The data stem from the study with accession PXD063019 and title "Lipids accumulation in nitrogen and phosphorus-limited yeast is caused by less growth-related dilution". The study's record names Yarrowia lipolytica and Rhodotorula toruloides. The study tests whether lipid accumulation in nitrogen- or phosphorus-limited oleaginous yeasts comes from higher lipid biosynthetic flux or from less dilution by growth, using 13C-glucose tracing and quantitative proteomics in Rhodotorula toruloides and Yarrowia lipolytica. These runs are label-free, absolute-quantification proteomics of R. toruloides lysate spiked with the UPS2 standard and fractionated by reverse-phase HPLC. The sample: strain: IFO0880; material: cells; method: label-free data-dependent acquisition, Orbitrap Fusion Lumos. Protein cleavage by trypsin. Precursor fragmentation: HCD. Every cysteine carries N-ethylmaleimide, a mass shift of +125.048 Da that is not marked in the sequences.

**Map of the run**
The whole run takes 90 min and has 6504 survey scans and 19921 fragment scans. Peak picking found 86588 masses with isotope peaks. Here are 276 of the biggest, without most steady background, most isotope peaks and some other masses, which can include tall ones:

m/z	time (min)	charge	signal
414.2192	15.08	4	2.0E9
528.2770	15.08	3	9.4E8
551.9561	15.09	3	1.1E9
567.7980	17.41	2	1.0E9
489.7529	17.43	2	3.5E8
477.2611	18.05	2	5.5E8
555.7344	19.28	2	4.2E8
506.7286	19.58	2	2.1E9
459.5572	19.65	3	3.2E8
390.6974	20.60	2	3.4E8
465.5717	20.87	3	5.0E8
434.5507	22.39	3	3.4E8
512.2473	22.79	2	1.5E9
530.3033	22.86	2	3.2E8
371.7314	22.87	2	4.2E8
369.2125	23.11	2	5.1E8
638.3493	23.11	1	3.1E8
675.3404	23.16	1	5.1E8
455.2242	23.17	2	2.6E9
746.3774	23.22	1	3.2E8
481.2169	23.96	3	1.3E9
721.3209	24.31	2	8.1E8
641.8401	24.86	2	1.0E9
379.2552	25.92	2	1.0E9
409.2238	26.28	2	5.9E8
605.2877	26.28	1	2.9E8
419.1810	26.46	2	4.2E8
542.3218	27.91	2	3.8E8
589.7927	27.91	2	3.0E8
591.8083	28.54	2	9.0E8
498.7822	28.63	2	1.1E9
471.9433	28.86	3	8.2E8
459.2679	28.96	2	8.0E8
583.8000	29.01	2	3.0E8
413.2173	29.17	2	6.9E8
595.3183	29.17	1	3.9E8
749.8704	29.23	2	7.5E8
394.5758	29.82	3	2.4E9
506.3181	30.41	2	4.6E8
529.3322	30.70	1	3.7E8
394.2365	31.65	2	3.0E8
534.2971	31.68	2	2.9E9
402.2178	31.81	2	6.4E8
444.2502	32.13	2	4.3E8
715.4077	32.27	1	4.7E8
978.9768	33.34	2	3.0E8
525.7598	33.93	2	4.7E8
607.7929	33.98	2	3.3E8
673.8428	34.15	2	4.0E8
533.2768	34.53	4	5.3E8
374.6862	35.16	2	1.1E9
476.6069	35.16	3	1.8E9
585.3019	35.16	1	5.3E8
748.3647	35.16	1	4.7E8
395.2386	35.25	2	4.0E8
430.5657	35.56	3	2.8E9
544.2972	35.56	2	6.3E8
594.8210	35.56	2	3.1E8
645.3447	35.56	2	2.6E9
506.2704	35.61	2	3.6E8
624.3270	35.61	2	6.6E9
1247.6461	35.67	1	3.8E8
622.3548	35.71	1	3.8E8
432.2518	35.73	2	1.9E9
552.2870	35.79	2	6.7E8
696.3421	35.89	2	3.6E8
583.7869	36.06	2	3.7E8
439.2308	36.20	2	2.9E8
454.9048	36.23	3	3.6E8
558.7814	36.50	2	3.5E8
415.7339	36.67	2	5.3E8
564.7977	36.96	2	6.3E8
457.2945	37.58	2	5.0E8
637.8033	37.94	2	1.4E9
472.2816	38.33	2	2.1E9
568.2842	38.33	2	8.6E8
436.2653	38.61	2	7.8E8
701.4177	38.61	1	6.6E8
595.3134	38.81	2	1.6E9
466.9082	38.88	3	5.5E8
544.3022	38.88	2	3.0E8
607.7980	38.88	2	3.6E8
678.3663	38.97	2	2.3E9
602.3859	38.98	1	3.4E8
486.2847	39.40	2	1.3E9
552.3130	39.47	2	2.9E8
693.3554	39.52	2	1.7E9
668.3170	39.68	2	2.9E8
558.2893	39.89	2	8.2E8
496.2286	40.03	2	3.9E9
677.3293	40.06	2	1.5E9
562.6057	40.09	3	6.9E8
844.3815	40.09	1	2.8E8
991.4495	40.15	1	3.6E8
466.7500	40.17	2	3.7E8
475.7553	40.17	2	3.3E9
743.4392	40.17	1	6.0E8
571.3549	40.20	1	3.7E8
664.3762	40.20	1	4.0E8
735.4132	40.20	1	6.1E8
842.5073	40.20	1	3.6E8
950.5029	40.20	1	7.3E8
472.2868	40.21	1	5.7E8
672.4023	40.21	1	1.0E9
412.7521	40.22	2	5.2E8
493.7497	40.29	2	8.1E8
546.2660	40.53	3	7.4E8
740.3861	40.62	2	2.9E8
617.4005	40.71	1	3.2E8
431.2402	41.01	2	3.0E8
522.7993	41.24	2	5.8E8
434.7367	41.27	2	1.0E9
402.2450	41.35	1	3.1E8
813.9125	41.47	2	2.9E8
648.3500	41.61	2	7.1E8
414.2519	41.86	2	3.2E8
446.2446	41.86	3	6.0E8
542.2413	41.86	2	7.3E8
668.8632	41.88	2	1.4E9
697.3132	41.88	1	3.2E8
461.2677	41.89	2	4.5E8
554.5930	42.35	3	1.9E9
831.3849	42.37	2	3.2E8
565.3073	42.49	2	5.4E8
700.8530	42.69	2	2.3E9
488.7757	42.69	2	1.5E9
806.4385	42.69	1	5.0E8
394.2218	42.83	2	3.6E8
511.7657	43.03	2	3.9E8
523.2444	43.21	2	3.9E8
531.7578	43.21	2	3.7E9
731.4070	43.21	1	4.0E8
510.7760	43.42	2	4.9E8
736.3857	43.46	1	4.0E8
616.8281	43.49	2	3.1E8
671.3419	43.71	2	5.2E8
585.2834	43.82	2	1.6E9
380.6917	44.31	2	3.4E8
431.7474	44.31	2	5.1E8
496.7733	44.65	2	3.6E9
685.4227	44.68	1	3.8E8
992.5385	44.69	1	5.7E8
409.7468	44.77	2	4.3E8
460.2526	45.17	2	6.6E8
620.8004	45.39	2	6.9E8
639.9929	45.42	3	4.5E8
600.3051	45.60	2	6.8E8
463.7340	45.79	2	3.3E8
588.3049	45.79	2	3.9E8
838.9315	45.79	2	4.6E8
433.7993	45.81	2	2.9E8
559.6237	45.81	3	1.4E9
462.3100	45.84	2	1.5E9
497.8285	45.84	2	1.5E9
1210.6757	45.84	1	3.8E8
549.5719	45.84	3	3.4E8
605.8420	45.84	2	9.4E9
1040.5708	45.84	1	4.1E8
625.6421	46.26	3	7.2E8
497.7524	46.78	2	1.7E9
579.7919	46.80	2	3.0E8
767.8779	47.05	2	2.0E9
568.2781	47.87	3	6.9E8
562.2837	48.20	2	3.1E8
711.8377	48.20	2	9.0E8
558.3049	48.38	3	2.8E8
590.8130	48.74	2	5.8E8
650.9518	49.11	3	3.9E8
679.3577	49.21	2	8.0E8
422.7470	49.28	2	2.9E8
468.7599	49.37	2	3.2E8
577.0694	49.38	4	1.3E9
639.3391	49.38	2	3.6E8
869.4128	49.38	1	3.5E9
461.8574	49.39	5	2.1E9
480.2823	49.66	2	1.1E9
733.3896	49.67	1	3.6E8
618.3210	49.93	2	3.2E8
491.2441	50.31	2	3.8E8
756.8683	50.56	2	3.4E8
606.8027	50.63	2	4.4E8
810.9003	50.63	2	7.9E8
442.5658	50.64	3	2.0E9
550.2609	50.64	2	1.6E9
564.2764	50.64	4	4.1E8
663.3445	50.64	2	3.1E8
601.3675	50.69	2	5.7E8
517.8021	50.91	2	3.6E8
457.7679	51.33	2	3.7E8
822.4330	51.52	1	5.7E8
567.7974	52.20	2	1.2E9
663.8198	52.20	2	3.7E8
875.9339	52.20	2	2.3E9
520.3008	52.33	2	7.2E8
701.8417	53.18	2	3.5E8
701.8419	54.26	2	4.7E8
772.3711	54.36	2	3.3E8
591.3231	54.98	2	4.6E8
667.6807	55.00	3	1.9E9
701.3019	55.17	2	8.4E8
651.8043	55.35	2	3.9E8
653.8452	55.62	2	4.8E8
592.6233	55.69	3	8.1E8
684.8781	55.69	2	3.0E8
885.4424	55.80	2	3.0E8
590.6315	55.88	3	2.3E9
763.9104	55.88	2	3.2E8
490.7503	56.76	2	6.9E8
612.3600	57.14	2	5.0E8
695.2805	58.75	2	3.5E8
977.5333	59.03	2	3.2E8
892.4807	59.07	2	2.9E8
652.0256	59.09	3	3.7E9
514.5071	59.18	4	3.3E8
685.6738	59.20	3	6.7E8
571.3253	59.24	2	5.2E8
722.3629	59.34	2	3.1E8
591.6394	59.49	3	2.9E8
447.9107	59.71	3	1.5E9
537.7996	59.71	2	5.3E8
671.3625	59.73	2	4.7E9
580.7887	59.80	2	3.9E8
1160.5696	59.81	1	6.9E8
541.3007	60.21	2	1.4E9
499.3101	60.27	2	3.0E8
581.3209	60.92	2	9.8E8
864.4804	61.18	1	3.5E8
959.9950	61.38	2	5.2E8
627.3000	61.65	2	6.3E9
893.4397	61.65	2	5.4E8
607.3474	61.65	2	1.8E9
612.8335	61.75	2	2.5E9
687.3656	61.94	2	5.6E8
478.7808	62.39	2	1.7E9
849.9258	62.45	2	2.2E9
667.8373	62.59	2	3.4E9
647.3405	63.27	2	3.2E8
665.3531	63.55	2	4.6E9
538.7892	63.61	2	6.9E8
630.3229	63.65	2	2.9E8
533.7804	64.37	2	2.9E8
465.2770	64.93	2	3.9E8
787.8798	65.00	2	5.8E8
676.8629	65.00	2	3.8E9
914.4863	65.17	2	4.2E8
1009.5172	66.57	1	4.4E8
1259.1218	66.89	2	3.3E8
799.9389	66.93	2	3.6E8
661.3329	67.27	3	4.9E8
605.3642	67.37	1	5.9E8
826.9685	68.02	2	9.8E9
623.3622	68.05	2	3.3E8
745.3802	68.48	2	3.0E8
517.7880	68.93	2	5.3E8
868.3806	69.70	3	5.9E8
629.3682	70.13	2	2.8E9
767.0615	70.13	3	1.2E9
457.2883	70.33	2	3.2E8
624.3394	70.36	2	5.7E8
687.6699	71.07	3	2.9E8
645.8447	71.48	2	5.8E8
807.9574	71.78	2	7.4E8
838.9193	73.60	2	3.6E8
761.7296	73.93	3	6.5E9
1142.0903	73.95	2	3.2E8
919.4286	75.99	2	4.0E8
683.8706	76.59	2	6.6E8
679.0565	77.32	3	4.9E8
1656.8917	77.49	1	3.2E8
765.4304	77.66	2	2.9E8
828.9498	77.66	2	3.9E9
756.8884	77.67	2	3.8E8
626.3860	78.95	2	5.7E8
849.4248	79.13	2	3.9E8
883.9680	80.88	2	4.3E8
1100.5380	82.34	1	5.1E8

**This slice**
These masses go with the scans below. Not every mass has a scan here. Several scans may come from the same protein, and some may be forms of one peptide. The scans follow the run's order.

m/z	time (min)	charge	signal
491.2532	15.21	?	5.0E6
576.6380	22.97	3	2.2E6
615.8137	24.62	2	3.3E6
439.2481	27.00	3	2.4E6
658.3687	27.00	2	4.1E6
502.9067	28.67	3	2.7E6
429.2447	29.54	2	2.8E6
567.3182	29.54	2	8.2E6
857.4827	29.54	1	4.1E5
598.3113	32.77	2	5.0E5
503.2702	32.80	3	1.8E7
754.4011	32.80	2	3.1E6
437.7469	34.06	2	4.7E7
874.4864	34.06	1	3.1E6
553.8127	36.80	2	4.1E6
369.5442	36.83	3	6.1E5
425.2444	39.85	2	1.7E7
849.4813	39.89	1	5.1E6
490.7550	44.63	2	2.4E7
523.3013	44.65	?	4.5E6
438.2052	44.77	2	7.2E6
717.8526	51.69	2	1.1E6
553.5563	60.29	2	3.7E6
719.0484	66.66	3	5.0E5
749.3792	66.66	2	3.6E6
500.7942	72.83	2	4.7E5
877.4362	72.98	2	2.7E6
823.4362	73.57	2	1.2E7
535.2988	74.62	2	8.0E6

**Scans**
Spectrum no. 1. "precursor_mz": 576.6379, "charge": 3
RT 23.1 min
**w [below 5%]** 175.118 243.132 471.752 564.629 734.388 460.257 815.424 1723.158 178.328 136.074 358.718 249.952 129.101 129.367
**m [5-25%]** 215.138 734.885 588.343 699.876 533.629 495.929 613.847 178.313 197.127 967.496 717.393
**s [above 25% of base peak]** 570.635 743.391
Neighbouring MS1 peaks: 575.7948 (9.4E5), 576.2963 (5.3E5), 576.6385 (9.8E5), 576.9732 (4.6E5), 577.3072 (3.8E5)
Likeliest peptide: ELSGDRKPQEGGSIVR, 0.90
From: chitinase (FGENESH: predicted gene_3.292, A0A0K3CBQ9)
Peak annotations: 175.118 (y1) | 215.138 (a2) | 243.132 (b2) | 471.752 (y9 2+) | 495.929 (y14 3+) | 570.635 (prec-H2O 3+) | 588.343 (y6) | 613.847 (y11 2+) | 699.876 (y13 2+) | 717.393 (y7) | 734.388 (y14-H2O 2+) | 734.885 (y14-NH3 2+) | 743.391 (y14 2+)

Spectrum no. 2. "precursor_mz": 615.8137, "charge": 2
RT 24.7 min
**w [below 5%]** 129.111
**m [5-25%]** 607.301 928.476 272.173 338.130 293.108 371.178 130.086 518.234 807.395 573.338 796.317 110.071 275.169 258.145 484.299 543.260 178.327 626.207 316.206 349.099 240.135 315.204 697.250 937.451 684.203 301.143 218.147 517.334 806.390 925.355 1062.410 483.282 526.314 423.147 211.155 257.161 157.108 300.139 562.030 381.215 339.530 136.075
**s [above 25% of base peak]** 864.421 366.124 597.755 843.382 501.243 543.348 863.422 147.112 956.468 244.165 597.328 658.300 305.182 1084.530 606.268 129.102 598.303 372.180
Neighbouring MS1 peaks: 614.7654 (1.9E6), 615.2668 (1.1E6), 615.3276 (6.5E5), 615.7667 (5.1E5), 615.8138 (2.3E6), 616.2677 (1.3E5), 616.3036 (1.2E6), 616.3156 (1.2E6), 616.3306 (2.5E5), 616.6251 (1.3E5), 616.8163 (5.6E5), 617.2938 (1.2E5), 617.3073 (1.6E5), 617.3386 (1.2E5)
Likeliest peptide: REWADGQIQK, 0.99
From: ATP synthase subunit 4 (FGENESH: predicted gene_6.276, A0A0K3CEX5)
Peak annotations: 129.102 (y1-H2O) | 129.111 (a1) | 130.086 (y1-NH3) | 147.112 (y1) | 257.161 (y2-H2O) | 258.145 (y2-NH3) | 275.169 (y2) | 543.260 (b4) | 573.338 (y5) | 607.301 (prec-NH3 2+) | 658.300 (b5) | 843.382 (b7) | 928.476 (y8-NH3) | 956.468 (b8) | 1084.530 (b9)

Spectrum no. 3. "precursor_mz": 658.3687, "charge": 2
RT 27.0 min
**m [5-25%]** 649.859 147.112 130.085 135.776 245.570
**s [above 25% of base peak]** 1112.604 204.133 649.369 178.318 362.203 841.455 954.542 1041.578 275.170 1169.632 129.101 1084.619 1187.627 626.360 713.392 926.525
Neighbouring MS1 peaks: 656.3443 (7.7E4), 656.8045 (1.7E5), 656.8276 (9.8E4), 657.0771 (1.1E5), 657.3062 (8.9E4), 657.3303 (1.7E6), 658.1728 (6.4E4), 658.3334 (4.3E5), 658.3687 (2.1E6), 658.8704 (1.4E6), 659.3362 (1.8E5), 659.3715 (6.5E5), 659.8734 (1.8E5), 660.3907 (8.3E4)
Likeliest peptide: VRELQSQLSAGK, 0.99
From: Uncharacterized protein (AAT19DRAFT_13996, A0A2T0AAD6)
Peak annotations: 129.101 (y1-H2O) | 130.085 (y1-NH3) | 147.112 (y1) | 204.133 (y2) | 275.170 (y3) | 362.203 (y4) | 626.360 (b5) | 649.369 (prec-H2O 2+) | 649.859 (prec-NH3 2+) | 713.392 (b6) | 841.455 (b7) | 954.542 (b8) | 1041.578 (b9) | 1112.604 (b10) | 1169.632 (b11)

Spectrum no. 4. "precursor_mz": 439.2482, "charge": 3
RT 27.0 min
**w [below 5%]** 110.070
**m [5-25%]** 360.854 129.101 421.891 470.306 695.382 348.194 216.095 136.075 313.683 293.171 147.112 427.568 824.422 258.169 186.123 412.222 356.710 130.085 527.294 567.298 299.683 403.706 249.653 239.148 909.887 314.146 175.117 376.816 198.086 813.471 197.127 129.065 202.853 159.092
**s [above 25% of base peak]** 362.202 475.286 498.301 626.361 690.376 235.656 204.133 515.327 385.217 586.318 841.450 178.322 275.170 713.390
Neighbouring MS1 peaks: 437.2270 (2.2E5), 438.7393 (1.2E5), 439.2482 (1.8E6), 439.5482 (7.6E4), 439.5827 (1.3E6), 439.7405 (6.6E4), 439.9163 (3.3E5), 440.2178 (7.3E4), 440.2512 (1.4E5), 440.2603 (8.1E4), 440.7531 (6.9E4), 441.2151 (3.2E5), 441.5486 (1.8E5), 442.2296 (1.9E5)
Same neutral mass as scan 3, at another charge and at about the same time. Recurring here: scan 3's b5, b6, b7, y1, y2, y3 and y4.
Likeliest peptide: VRELQSQLSAGK, 0.99
From: Uncharacterized protein (AAT19DRAFT_13996, A0A2T0AAD6)
Peak annotations: 129.065 (int. AG) | 129.101 (y1-H2O) | 130.085 (y1-NH3) | 147.112 (y1) | 186.123 (y2-H2O) | 198.086 (int. QS-H2O) | 204.133 (y2) | 216.095 (int. QS) | 239.148 (b2-NH3) | 249.653 (b4 2+) | 275.170 (y3) | 293.171 (y6-H2O 2+) | 313.683 (b5 2+) | 348.194 (b6-H2O 2+) | 362.202 (y4) | 385.217 (b3) | 412.222 (b7-H2O 2+) | 470.306 (a4) | 475.286 (y5) | 498.301 (b4) | 527.294 (int. RELQ) | 586.318 (y6-NH3) | 626.361 (b5) | 690.376 (y7) | 695.382 (b6-H2O) | 713.390 (b6) | 824.422 (b7-NH3) | 841.450 (b7)

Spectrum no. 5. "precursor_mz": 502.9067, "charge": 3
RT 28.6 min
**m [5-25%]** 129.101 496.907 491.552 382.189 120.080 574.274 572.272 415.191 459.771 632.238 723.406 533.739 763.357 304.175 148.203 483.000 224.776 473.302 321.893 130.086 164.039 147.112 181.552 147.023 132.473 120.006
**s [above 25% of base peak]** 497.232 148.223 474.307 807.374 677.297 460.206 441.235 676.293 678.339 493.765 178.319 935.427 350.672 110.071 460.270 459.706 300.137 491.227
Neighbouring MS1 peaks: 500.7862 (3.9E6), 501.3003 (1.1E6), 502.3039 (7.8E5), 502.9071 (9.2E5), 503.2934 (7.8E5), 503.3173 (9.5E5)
Likeliest peptide: FRHMQECFRK, 0.99
From: Mitochondrial intermembrane space import and assembly protein 40 (AAT19DRAFT_13748, A0A2T0ACH2)
Peak annotations: 110.071 (H immonium) | 120.080 (F immonium) | 129.101 (y1-H2O) | 130.086 (y1-NH3) | 147.112 (y1) | 304.175 (b2) | 350.672 (b5 2+) | 415.191 (b6 2+) | 441.235 (b3) | 459.706 (y6-NH3 2+) | 496.907 (prec-H2O 3+) | 497.232 (prec-NH3 3+) | 533.739 (y7 2+) | 572.272 (b4) | 678.339 (y4) | 807.374 (y5) | 935.427 (y6)

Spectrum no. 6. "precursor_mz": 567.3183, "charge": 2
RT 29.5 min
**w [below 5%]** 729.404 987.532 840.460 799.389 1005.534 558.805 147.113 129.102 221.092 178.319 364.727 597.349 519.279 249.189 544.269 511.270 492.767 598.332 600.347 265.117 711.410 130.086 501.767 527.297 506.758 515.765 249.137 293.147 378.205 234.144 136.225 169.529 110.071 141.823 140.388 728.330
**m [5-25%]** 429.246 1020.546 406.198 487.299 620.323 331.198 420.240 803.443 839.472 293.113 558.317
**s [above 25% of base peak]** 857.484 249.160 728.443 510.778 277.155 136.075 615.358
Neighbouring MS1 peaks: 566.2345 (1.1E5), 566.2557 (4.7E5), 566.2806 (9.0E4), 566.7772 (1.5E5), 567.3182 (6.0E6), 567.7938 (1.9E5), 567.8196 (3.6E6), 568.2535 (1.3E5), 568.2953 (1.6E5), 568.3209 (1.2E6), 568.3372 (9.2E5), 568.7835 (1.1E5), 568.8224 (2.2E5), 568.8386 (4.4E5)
Likeliest peptide: LYELQRPSK, 0.99
From: polynucleotide adenylyltransferase (FGENESH: predicted gene_10.208, A0A0K3CM36)
Peak annotations: 129.102 (y1-H2O) | 130.086 (y1-NH3) | 136.075 (Y immonium) | 147.113 (y1) | 234.144 (y2) | 249.160 (a2) | 265.117 (int. YE-CO) | 277.155 (b2) | 293.113 (int. YE) | 331.198 (y3) | 364.727 (y6 2+) | 378.205 (a3) | 406.198 (b3) | 420.240 (y7-H2O 2+) | 429.246 (y7 2+) | 487.299 (y4) | 501.767 (y8-H2O 2+) | 510.778 (y8 2+) | 519.279 (b4) | 527.297 (int. ELQR) | 558.317 (prec-H2O 2+) | 558.805 (prec-NH3 2+) | 597.349 (y5-H2O) | 598.332 (y5-NH3) | 615.358 (y5) | 711.410 (y6-NH3) | 728.443 (y6) | 803.443 (b6) | 839.472 (y7-H2O) | 840.460 (y7-NH3) | 857.484 (y7) | 987.532 (b8) | 1020.546 (y8)

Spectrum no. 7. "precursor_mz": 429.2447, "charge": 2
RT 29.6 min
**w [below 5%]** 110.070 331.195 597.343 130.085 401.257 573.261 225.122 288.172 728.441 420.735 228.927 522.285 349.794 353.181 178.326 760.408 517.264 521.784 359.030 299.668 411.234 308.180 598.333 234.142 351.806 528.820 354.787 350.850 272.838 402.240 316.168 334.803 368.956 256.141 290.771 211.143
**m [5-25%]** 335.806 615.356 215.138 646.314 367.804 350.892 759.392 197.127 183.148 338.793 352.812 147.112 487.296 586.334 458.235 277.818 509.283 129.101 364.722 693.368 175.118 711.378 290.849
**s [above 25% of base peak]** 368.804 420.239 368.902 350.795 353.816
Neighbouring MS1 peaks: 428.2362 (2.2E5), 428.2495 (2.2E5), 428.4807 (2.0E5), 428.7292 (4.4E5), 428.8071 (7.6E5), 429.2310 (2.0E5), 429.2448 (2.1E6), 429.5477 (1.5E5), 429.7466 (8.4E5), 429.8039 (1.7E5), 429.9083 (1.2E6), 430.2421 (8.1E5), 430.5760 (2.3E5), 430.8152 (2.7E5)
Against scan 6, the neutral mass is about 276.15 Da lighter. The two peak together, so the shorter may have broken off the longer in the ion source. The peaks in common include scan 6's y1, y2, y3, y4, y5, y6 and y6 2+. Shifted by that mass: that scan's b8 to 711.378 (b6 here).
Likeliest peptide: ELQRPSK, 0.99
From: polynucleotide adenylyltransferase (FGENESH: predicted gene_10.208, A0A0K3CM36)
Peak annotations: 129.101 (y1-H2O) | 130.085 (y1-NH3) | 147.112 (y1) | 215.138 (a2) | 225.122 (b2-H2O) | 234.142 (y2) | 299.668 (y5-NH3 2+) | 308.180 (y5 2+) | 331.195 (y3) | 353.181 (b3-H2O) | 364.722 (y6 2+) | 420.239 (prec-H2O 2+) | 420.735 (prec-NH3 2+) | 487.296 (y4) | 509.283 (b4-H2O) | 597.343 (y5-H2O) | 598.333 (y5-NH3) | 615.356 (y5) | 693.368 (b6-H2O) | 711.378 (b6) | 728.441 (y6)

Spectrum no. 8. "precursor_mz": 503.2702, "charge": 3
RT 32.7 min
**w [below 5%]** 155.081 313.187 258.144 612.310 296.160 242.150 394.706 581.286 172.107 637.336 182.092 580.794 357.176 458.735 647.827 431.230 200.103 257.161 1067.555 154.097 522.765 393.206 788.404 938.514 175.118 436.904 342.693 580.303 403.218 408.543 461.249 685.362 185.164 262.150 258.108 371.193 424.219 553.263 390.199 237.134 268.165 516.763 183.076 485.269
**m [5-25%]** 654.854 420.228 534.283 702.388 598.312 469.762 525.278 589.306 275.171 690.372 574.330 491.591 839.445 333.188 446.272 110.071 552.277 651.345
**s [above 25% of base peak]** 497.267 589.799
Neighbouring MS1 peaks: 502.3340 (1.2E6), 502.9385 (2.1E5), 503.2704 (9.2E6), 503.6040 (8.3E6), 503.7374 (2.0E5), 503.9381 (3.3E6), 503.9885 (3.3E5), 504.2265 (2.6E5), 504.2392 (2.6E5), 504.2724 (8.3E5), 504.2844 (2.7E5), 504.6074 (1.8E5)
Likeliest peptide: QALQEVHQQLASR, 0.99
From: Uncharacterized protein (AAT19DRAFT_13996, A0A2T0AAD6)
Peak annotations: 110.071 (H immonium) | 172.107 (a2) | 175.118 (y1) | 182.092 (b2-H2O) | 183.076 (b2-NH3) | 200.103 (b2) | 237.134 (int. VH) | 242.150 (int. LQ) | 258.108 (int. QE) | 262.150 (y2) | 296.160 (b3-NH3) | 313.187 (b3) | 333.188 (y3) | 342.693 (y6-H2O 2+) | 357.176 (int. QEV) | 371.193 (int. LQE) | 394.706 (b7-H2O 2+) | 420.228 (y7 2+) | 424.219 (b4-NH3) | 436.904 (y11 3+) | 446.272 (y4) | 458.735 (b8-H2O 2+) | 461.249 (y8-NH3 2+) | 469.762 (y8 2+) | 497.267 (prec-H2O 3+) | 522.765 (b9-H2O 2+) | 525.278 (y9-H2O 2+) | 534.283 (y9 2+) | 552.277 (b5-H2O) | 553.263 (b5-NH3) | 574.330 (y5) | 589.306 (y10-H2O 2+) | 589.799 (y10-NH3 2+) | 598.312 (y10 2+) | 651.345 (b6-H2O) | 654.854 (y11 2+) | 685.362 (y6-NH3) | 690.372 (y12 2+) | 702.388 (y6) | 788.404 (b7-H2O) | 839.445 (y7) | 938.514 (y8) | 1067.555 (y9)

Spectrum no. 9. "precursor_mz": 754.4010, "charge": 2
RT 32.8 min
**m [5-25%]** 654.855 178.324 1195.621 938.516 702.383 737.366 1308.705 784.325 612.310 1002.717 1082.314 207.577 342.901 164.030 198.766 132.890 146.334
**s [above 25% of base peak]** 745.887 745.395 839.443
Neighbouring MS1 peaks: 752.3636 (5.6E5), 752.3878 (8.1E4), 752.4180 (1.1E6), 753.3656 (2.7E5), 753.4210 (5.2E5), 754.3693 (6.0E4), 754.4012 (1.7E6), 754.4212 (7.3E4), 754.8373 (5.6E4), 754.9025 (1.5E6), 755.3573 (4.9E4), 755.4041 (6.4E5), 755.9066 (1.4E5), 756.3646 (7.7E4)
The same neutral mass as scan 8, in a different charge state and at about the same time. Shared peaks include that scan's y6, y7, y8 and y11 2+.
Likeliest peptide: QALQEVHQQLASR, 0.90
From: Uncharacterized protein (AAT19DRAFT_13996, A0A2T0AAD6)
Peak annotations: 654.855 (y11 2+) | 702.383 (y6) | 745.395 (prec-H2O 2+) | 745.887 (prec-NH3 2+) | 839.443 (y7) | 938.516 (y8) | 1195.621 (y10) | 1308.705 (y11)

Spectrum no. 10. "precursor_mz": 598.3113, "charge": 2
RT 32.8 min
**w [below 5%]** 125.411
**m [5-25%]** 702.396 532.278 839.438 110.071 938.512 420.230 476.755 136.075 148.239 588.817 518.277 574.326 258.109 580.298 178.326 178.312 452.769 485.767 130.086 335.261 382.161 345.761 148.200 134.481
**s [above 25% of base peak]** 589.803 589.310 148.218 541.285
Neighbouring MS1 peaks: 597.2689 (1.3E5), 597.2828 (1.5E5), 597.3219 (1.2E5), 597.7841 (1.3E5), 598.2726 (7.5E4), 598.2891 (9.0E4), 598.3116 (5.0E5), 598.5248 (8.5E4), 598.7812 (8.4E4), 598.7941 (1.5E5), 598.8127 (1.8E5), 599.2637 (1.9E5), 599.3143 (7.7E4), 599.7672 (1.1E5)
Compared with scan 9, the neutral mass is about 312.18 Da lighter. The two peak together, so the shorter may have broken off the longer in the ion source. Recurring here: scan 9's y6, y7 and y8.
Likeliest peptide: QEVHQQLASR, 0.80
From: Uncharacterized protein (AAT19DRAFT_13996, A0A2T0AAD6), if the peptide is right
Peak annotations: 110.071 (H immonium) | 258.109 (b2) | 420.230 (y7 2+) | 574.326 (y5) | 589.310 (prec-H2O 2+) | 589.803 (prec-NH3 2+) | 702.396 (y6) | 839.438 (y7) | 938.512 (y8)

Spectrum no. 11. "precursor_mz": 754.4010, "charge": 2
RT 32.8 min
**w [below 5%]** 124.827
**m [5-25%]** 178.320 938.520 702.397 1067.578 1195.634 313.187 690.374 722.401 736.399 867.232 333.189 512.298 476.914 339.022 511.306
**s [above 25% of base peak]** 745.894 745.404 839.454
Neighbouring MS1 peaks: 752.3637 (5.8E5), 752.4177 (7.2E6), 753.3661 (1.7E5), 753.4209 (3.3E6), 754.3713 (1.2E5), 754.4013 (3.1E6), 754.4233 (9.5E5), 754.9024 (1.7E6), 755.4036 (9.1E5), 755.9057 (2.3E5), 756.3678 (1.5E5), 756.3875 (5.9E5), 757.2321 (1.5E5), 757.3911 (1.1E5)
Same precursor as scan 9 and at about the same time. The peaks in common include that scan's y6, y7, y8 and y10.
Likeliest peptide: QALQEVHQQLASR, 0.99
From: Uncharacterized protein (AAT19DRAFT_13996, A0A2T0AAD6)
Peak annotations: 313.187 (b3) | 333.189 (y3) | 690.374 (y12 2+) | 702.397 (y6) | 745.404 (prec-H2O 2+) | 745.894 (prec-NH3 2+) | 839.454 (y7) | 938.520 (y8) | 1067.578 (y9) | 1195.634 (y10)

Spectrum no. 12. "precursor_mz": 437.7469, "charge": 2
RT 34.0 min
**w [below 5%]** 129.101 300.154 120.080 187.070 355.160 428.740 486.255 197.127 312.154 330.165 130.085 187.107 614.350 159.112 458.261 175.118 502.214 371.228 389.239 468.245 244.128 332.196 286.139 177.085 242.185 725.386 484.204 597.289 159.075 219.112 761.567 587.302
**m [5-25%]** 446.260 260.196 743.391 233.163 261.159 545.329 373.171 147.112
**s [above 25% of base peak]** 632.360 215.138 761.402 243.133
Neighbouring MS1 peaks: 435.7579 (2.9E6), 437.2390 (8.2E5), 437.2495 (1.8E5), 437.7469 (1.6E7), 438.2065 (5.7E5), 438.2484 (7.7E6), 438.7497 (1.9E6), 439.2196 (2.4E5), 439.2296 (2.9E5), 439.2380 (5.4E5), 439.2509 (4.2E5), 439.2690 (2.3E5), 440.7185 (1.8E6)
Likeliest peptide: IESVGELK, 0.99
From: ATP synthase subunit 4 (FGENESH: predicted gene_6.276, A0A0K3CEX5)
Peak annotations: 129.101 (y1-H2O) | 130.085 (y1-NH3) | 147.112 (y1) | 159.075 (int. GE-CO) | 159.112 (int. SV-CO) | 187.070 (int. GE) | 187.107 (int. SV) | 215.138 (a2) | 242.185 (y2-H2O) | 243.133 (b2) | 244.128 (int. SVG) | 260.196 (y2) | 286.139 (int. VGE) | 300.154 (int. GEL) | 312.154 (b3-H2O) | 330.165 (b3) | 371.228 (y3-H2O) | 373.171 (int. ESVG) | 389.239 (y3) | 428.740 (prec-H2O 2+) | 446.260 (y4) | 458.261 (a5) | 468.245 (b5-H2O) | 486.255 (b5) | 545.329 (y5) | 597.289 (b6-H2O) | 614.350 (y6-H2O) | 632.360 (y6) | 743.391 (y7-H2O) | 761.402 (y7)

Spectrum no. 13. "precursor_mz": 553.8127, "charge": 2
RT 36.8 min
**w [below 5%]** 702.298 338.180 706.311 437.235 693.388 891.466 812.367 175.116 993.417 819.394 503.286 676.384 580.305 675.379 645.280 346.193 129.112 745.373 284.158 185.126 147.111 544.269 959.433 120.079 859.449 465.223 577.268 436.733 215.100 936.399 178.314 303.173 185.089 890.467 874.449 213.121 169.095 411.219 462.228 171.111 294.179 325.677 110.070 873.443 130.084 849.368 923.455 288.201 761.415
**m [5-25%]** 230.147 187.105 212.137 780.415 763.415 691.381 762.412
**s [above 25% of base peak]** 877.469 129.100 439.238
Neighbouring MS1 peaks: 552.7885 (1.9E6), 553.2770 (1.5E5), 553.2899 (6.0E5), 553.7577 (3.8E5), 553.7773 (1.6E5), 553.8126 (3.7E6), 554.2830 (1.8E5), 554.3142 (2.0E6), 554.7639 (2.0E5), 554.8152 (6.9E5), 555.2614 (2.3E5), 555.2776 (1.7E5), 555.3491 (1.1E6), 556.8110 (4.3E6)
Likeliest peptide: TKPSLLEYR, 0.98
From: Uncharacterized protein (AAT19DRAFT_13590, A0A2T0AC19)
Peak annotations: 129.112 (R immonium) | 175.116 (y1) | 185.089 (int. PS) | 212.137 (b2-H2O) | 213.121 (b2-NH3) | 230.147 (b2) | 338.180 (y2) | 439.238 (y7 2+) | 503.286 (y8 2+) | 580.305 (y4) | 675.379 (y5-H2O) | 693.388 (y5) | 762.412 (y6-H2O) | 780.415 (y6) | 859.449 (y7-H2O) | 877.469 (y7)

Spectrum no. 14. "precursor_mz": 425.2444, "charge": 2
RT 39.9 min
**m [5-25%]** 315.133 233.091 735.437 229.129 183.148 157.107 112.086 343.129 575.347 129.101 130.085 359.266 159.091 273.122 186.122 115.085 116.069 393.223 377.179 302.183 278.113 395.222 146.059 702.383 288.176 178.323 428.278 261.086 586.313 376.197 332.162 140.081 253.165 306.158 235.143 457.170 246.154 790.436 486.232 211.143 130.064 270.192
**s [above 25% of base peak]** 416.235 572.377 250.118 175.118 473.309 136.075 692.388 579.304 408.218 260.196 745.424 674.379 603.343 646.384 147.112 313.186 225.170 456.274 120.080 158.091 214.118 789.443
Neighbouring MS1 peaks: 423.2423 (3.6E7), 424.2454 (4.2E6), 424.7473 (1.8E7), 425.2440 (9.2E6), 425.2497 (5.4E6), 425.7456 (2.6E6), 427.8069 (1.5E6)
Likeliest peptide: NYVNVLK, 0.95
From: Cell division control protein (AAT19DRAFT_9270, A0A2T0AJP0)
Peak annotations: 129.101 (y1-H2O) | 130.085 (y1-NH3) | 136.075 (Y immonium) | 147.112 (y1) | 250.118 (a2) | 260.196 (y2) | 261.086 (b2-NH3) | 278.113 (b2) | 313.186 (int. VNV) | 359.266 (y3) | 377.179 (b3) | 416.235 (prec-H2O 2+) | 456.274 (y4-NH3) | 473.309 (y4) | 572.377 (y5) | 735.437 (y6)

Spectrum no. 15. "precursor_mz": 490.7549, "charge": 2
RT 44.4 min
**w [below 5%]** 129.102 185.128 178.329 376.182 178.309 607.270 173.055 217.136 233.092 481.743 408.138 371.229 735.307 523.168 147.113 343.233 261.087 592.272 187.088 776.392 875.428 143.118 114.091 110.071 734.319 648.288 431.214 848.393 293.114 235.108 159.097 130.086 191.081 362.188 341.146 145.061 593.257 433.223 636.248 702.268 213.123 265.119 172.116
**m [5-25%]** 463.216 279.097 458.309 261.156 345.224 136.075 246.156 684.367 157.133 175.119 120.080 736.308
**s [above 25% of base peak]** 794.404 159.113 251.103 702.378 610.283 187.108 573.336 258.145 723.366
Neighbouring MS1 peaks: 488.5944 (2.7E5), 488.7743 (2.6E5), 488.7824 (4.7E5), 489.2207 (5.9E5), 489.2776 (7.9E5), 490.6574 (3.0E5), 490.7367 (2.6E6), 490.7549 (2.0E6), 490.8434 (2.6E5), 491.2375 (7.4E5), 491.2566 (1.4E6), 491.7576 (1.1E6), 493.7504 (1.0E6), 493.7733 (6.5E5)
Likeliest peptide: SVALFSDNK, 0.99
From: RHTO0S14e03070g1_1 (RHTO0S_14e03070g, A0A061BDF3)
Peak annotations: 120.080 (F immonium) | 129.102 (y1-H2O) | 130.086 (y1-NH3) | 147.113 (y1) | 157.133 (int. AL-CO) | 159.113 (a2) | 185.128 (int. AL) | 187.108 (b2) | 235.108 (int. FS) | 258.145 (b3) | 261.156 (y2) | 343.233 (a4) | 362.188 (y6 2+) | 371.229 (b4) | 376.182 (y3) | 463.216 (y4) | 592.272 (y5-H2O) | 593.257 (y5-NH3) | 610.283 (y5) | 723.366 (y6) | 776.392 (y7-H2O) | 794.404 (y7)

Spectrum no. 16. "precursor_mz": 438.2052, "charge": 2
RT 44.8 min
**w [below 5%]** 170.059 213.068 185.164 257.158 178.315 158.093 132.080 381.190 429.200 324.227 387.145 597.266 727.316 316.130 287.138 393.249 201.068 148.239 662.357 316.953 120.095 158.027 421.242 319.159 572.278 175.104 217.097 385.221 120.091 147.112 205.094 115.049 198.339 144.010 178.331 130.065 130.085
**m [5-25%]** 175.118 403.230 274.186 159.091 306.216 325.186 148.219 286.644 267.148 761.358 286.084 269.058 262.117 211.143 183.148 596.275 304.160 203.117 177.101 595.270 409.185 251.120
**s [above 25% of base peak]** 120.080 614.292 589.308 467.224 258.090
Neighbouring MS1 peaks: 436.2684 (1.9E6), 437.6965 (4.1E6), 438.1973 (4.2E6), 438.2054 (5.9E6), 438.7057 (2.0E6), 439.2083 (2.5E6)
Likeliest peptide: GGFFYER, 0.80
From: RHTO0S15e02674g1_1 (RHTO0S_15e02674g, A0A061BIW8), if the peptide is right
Peak annotations: 115.049 (b2) | 120.080 (F immonium) | 158.093 (y1-NH3) | 175.118 (y1) | 177.101 (int. GF-CO) | 205.094 (int. GF) | 262.117 (b3) | 287.138 (y2-NH3) | 304.160 (y2) | 381.190 (a4) | 409.185 (b4) | 429.200 (prec-H2O 2+) | 467.224 (y3) | 596.275 (y4-H2O) | 597.266 (y4-NH3) | 614.292 (y4) | 761.358 (y5)

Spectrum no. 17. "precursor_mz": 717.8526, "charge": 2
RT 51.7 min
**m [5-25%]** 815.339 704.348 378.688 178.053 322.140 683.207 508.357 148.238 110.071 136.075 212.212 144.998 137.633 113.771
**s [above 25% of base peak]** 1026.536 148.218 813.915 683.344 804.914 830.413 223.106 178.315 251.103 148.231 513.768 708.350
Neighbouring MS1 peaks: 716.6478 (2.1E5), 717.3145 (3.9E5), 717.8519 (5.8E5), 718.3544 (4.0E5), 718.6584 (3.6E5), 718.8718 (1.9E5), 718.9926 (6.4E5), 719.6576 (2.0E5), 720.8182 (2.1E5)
Likeliest peptide: SYASPVFPGEAGPR, 0.90
From: Subtelomeric hrmA-associated cluster protein AFUB-079030/YDR124W-like helical bundle domain-containing protein (FGENESH: predicted gene_10.62, A0A0K3CI95)
Peak annotations: 136.075 (Y immonium) | 223.106 (a2) | 251.103 (b2) | 322.140 (b3) | 513.768 (y10 2+) | 683.344 (y7) | 830.413 (y8) | 1026.536 (y10)

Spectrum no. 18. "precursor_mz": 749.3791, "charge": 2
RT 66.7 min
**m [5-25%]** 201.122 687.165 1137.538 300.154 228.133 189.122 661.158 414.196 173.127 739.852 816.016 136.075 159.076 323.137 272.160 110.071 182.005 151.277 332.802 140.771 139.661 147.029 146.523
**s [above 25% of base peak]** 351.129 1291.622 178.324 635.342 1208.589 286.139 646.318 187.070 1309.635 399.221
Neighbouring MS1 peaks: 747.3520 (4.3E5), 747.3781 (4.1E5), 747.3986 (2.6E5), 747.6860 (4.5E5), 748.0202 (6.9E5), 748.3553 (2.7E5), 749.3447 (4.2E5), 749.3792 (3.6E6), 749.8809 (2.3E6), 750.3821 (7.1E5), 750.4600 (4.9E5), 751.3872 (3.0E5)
Likeliest peptide: DALNTDVASHLATVA, 0.90
From: Uncharacterized protein (AAT19DRAFT_13996, A0A2T0AAD6)
Peak annotations: 110.071 (H immonium) | 159.076 (a2) | 187.070 (b2) | 189.122 (y2) | 272.160 (a3) | 286.139 (int. DVA) | 300.154 (b3) | 414.196 (b4) | 646.318 (b13-H2O 2+) | 1137.538 (b11) | 1208.589 (b12) | 1291.622 (b13-H2O) | 1309.635 (b13)

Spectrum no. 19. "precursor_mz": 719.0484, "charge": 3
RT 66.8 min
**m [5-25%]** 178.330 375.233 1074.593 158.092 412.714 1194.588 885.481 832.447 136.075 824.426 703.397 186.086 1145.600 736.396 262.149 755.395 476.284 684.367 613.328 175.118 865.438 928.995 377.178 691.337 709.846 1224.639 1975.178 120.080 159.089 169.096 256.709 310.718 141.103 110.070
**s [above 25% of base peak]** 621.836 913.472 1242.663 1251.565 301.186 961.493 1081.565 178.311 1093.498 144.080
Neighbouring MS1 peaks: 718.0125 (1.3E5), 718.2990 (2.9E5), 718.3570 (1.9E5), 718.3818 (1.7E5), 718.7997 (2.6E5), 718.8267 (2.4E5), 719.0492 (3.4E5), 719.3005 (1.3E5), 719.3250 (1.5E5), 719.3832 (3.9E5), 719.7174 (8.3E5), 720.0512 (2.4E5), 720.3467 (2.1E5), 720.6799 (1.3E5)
Likeliest peptide: RIDEVAASAPALEEQVTSLR, 0.99
From: Uncharacterized protein (AAT19DRAFT_13996, A0A2T0AAD6)
Peak annotations: 141.103 (int. AP-CO) | 158.092 (y1-NH3) | 169.096 (int. AP) | 175.118 (y1) | 375.233 (y3) | 412.714 (b8-H2O 2+) | 476.284 (y4) | 613.328 (b5) | 621.836 (y11 2+) | 684.367 (b6) | 703.397 (y6) | 736.396 (y14 2+) | 755.395 (b7) | 824.426 (b8-H2O) | 832.447 (y7) | 885.481 (a9) | 913.472 (b9) | 961.493 (y8) | 1074.593 (y9) | 1081.565 (b11) | 1145.600 (y10) | 1224.639 (y11-H2O) | 1242.663 (y11)

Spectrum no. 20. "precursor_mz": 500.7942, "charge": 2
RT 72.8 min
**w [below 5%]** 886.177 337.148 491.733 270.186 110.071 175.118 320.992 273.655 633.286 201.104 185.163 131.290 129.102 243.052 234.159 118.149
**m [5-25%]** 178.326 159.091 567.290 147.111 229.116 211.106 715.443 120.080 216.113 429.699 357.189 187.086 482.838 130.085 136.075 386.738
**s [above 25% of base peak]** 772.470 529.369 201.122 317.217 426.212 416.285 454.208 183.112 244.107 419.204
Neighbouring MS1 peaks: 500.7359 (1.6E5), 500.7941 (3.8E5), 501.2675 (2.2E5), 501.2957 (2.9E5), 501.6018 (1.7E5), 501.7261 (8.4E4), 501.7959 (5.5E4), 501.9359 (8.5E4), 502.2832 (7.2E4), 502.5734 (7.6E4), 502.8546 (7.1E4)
Likeliest peptide: EVGWLVGLK, 0.98
From: Tethering factor for nuclear proteasome STS1 (FGENESH: predicted gene_5.24, A0A0K3CCH6)
Peak annotations: 129.102 (y1-H2O) | 130.085 (y1-NH3) | 147.111 (y1) | 159.091 (W immonium) | 201.122 (a2) | 211.106 (b2-H2O) | 216.113 (int. GW-CO) | 229.116 (b2) | 244.107 (int. GW) | 317.217 (y3) | 357.189 (int. GWL) | 386.738 (y7 2+) | 416.285 (y4) | 454.208 (b4-H2O) | 529.369 (y5) | 567.290 (b5-H2O) | 715.443 (y6) | 772.470 (y7)

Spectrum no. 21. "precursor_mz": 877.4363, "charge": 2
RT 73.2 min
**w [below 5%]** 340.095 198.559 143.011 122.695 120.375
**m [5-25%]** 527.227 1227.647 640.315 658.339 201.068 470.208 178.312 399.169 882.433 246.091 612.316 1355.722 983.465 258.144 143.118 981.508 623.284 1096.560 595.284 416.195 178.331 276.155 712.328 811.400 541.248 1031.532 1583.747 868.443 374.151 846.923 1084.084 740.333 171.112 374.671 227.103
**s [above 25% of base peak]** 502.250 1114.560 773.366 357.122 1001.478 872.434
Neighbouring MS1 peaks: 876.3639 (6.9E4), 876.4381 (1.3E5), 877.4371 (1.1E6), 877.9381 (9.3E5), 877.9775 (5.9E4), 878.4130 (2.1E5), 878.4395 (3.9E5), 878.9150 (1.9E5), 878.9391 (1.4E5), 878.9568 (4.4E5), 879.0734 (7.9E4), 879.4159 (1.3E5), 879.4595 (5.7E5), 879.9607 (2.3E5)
Likeliest peptide: AVCQILEVN[Deamidated]GVPEEK, 0.99
From: Monothiol glutaredoxin-5, mitochondrial (RHTO0S_01e17348g, A0A061ALL5)
Peak annotations: 143.118 (a2) | 171.112 (b2) | 227.103 (int. PE) | 258.144 (y2-H2O) | 276.155 (y2) | 357.122 (int. CQ) | 399.169 (b3) | 470.208 (int. CQI) | 502.250 (y4) | 527.227 (b4) | 612.316 (a5) | 623.284 (b5-NH3) | 640.315 (b5) | 658.339 (y6) | 773.366 (y7) | 872.434 (y8) | 882.433 (b7) | 981.508 (b8) | 983.465 (y9-H2O) | 1001.478 (y9) | 1114.560 (y10) | 1227.647 (y11) | 1583.747 (y13)

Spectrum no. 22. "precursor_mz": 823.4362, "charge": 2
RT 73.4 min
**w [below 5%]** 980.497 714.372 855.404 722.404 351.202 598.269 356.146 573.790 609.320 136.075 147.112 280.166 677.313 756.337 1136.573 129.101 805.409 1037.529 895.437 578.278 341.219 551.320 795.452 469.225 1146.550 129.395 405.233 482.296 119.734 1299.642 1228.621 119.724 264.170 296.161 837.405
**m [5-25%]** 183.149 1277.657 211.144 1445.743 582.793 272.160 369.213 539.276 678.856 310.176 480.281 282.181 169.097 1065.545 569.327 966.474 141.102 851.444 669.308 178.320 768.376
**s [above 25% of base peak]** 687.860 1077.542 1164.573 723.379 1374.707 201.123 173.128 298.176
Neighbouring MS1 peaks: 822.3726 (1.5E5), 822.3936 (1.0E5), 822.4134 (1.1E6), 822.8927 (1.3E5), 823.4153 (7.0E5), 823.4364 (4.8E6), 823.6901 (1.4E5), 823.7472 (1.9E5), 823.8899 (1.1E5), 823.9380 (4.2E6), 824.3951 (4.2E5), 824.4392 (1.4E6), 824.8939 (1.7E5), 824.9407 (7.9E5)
Likeliest peptide: TVAPLSPEELEAVYK, 0.99
From: BY PROTMAP: gi|472588206|gb|EMS25678.1| pentatricopeptide repeat protein [Rhodosporidium toruloides NP11] gi|647395992|emb|CDR37987.1| RHTO0S03e01618g1_1 [Rhodosporidium toruloides] (FGENESH: predicted gene_8.95, A0A0K3CF99)
Peak annotations: 129.101 (y1-H2O) | 136.075 (Y immonium) | 141.102 (int. AP-CO) | 147.112 (y1) | 169.097 (int. AP) | 173.128 (a2) | 183.149 (int. PL-CO) | 201.123 (b2) | 211.144 (int. PL) | 272.160 (b3) | 280.166 (int. PLS-H2O) | 282.181 (int. APL) | 298.176 (int. PLS) | 310.176 (y2) | 341.219 (a4) | 351.202 (b4-H2O) | 356.146 (int. PEE) | 369.213 (b4) | 469.225 (int. PEEL) | 480.281 (y4) | 482.296 (b5) | 539.276 (y9 2+) | 551.320 (b6-H2O) | 569.327 (b6) | 573.790 (y10-H2O 2+) | 582.793 (y10 2+) | 598.269 (int. PEELE) | 609.320 (y5) | 669.308 (int. PEELEA) | 678.856 (y12-H2O 2+) | 687.860 (y12 2+) | 714.372 (y13-H2O 2+) | 722.404 (y6) | 723.379 (y13 2+) | 851.444 (y7) | 980.497 (y8) | 1077.542 (y9) | 1146.550 (y10-H2O) | 1164.573 (y10) | 1277.657 (y11) | 1374.707 (y12) | 1445.743 (y13)

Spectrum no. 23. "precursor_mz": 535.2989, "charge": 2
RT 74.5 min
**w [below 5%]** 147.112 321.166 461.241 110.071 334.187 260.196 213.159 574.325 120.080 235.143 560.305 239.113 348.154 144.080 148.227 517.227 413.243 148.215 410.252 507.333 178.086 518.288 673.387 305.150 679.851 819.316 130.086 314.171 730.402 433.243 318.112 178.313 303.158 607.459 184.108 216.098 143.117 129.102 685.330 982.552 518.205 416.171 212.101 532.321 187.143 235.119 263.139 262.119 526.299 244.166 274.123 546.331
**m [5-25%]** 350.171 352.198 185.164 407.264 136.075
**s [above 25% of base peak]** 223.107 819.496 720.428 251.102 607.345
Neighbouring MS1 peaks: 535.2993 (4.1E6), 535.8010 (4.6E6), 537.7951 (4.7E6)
Likeliest peptide: SYVIAEFLK, 0.99
From: NAD-dependent epimerase/dehydratase domain-containing protein (AAT19DRAFT_12315, A0A2T0AFX1)
Peak annotations: 120.080 (F immonium) | 129.102 (y1-H2O) | 130.086 (y1-NH3) | 136.075 (Y immonium) | 147.112 (y1) | 185.164 (int. VI-CO) | 213.159 (int. VI) | 223.107 (a2) | 235.143 (int. YV-CO) | 251.102 (b2) | 260.196 (y2) | 263.139 (int. YV) | 314.171 (int. IAE) | 348.154 (int. AEF) | 350.171 (b3) | 407.264 (y3) | 410.252 (y7 2+) | 461.241 (int. IAEF) | 526.299 (prec-H2O 2+) | 607.345 (y5) | 720.428 (y6) | 819.496 (y7) | 982.552 (y8)

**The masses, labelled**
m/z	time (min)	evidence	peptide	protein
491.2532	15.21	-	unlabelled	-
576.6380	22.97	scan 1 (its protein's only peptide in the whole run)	ELSGDRKPQEGGSIVR	chitinase (A0A0K3CBQ9) (rests on one peptide)
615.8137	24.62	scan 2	REWADGQIQK	ATP synthase subunit 4 (A0A0K3CEX5)
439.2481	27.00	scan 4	VRELQSQLSAGK	Uncharacterized protein (A0A2T0AAD6)
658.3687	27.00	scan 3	VRELQSQLSAGK	Uncharacterized protein (A0A2T0AAD6)
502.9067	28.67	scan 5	FRHMQECFRK	Mitochondrial intermembrane space import and assembly protein 40 (A0A2T0ACH2)
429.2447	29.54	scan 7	ELQRPSK	polynucleotide adenylyltransferase (A0A0K3CM36)
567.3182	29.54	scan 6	LYELQRPSK	polynucleotide adenylyltransferase (A0A0K3CM36)
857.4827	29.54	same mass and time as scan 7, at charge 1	ELQRPSK	polynucleotide adenylyltransferase (A0A0K3CM36)
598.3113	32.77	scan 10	QEVHQQLASR (uncertain)	Uncharacterized protein (A0A2T0AAD6), if the peptide is right
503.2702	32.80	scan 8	QALQEVHQQLASR	Uncharacterized protein (A0A2T0AAD6)
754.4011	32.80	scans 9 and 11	QALQEVHQQLASR	Uncharacterized protein (A0A2T0AAD6)
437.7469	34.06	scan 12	IESVGELK	ATP synthase subunit 4 (A0A0K3CEX5)
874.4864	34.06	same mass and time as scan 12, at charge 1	IESVGELK	ATP synthase subunit 4 (A0A0K3CEX5)
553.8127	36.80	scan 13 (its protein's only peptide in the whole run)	TKPSLLEYR	Uncharacterized protein (A0A2T0AC19) (rests on one peptide)
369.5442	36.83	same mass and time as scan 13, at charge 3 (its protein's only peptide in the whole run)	TKPSLLEYR	Uncharacterized protein (A0A2T0AC19) (rests on one peptide)
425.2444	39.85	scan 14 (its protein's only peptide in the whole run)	NYVNVLK	Cell division control protein (A0A2T0AJP0) (rests on one peptide)
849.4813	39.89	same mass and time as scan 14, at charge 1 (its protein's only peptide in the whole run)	NYVNVLK	Cell division control protein (A0A2T0AJP0) (rests on one peptide)
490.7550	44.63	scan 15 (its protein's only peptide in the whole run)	SVALFSDNK	RHTO0S14e03070g1_1 (A0A061BDF3) (rests on one peptide)
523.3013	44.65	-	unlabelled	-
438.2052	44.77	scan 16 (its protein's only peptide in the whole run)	GGFFYER (uncertain)	RHTO0S15e02674g1_1 (A0A061BIW8), if the peptide is right (rests on one peptide)
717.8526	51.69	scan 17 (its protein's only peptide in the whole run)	SYASPVFPGEAGPR	Subtelomeric hrmA-associated cluster protein AFUB-079030/YDR124W-like helical bundle domain-containing protein (A0A0K3CI95) (rests on one peptide)
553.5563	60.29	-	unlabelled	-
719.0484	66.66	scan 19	RIDEVAASAPALEEQVTSLR	Uncharacterized protein (A0A2T0AAD6)
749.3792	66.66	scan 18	DALNTDVASHLATVA	Uncharacterized protein (A0A2T0AAD6)
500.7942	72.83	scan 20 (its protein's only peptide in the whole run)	EVGWLVGLK	Tethering factor for nuclear proteasome STS1 (A0A0K3CCH6) (rests on one peptide)
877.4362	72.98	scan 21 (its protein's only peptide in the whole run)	AVCQILEVN[Deamidated]GVPEEK	Monothiol glutaredoxin-5, mitochondrial (A0A061ALL5) (rests on one peptide)
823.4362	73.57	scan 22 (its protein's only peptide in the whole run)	TVAPLSPEELEAVYK	BY PROTMAP: gi|472588206|gb|EMS25678.1| pentatricopeptide repeat protein [Rhodosporidium toruloides NP11] gi|647395992|emb|CDR37987.1| RHTO0S03e01618g1_1 [Rhodosporidium toruloides] (A0A0K3CF99) (rests on one peptide)
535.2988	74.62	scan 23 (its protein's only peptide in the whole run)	SYVIAEFLK	NAD-dependent epimerase/dehydratase domain-containing protein (A0A2T0AFX1) (rests on one peptide)

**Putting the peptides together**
- Scans 2 and 12: 2 peptides of ATP synthase subunit 4 (FGENESH: predicted gene_6.276, A0A0K3CEX5). These scans cover residues 99-108 and 128-135 of its 238 residues.
- Scans 3, 4, 8, 9, 11, 18 and 19: 4 peptides of Uncharacterized protein (AAT19DRAFT_13996, A0A2T0AAD6). These scans cover residues 349-361, 703-717, 1387-1406 and 1434-1445 of its 1822 residues. Scan 10 may belong here too.
- Scans 6 and 7: 2 peptides of polynucleotide adenylyltransferase (FGENESH: predicted gene_10.208, A0A0K3CM36). These scans cover residues 218-226 of its 776 residues.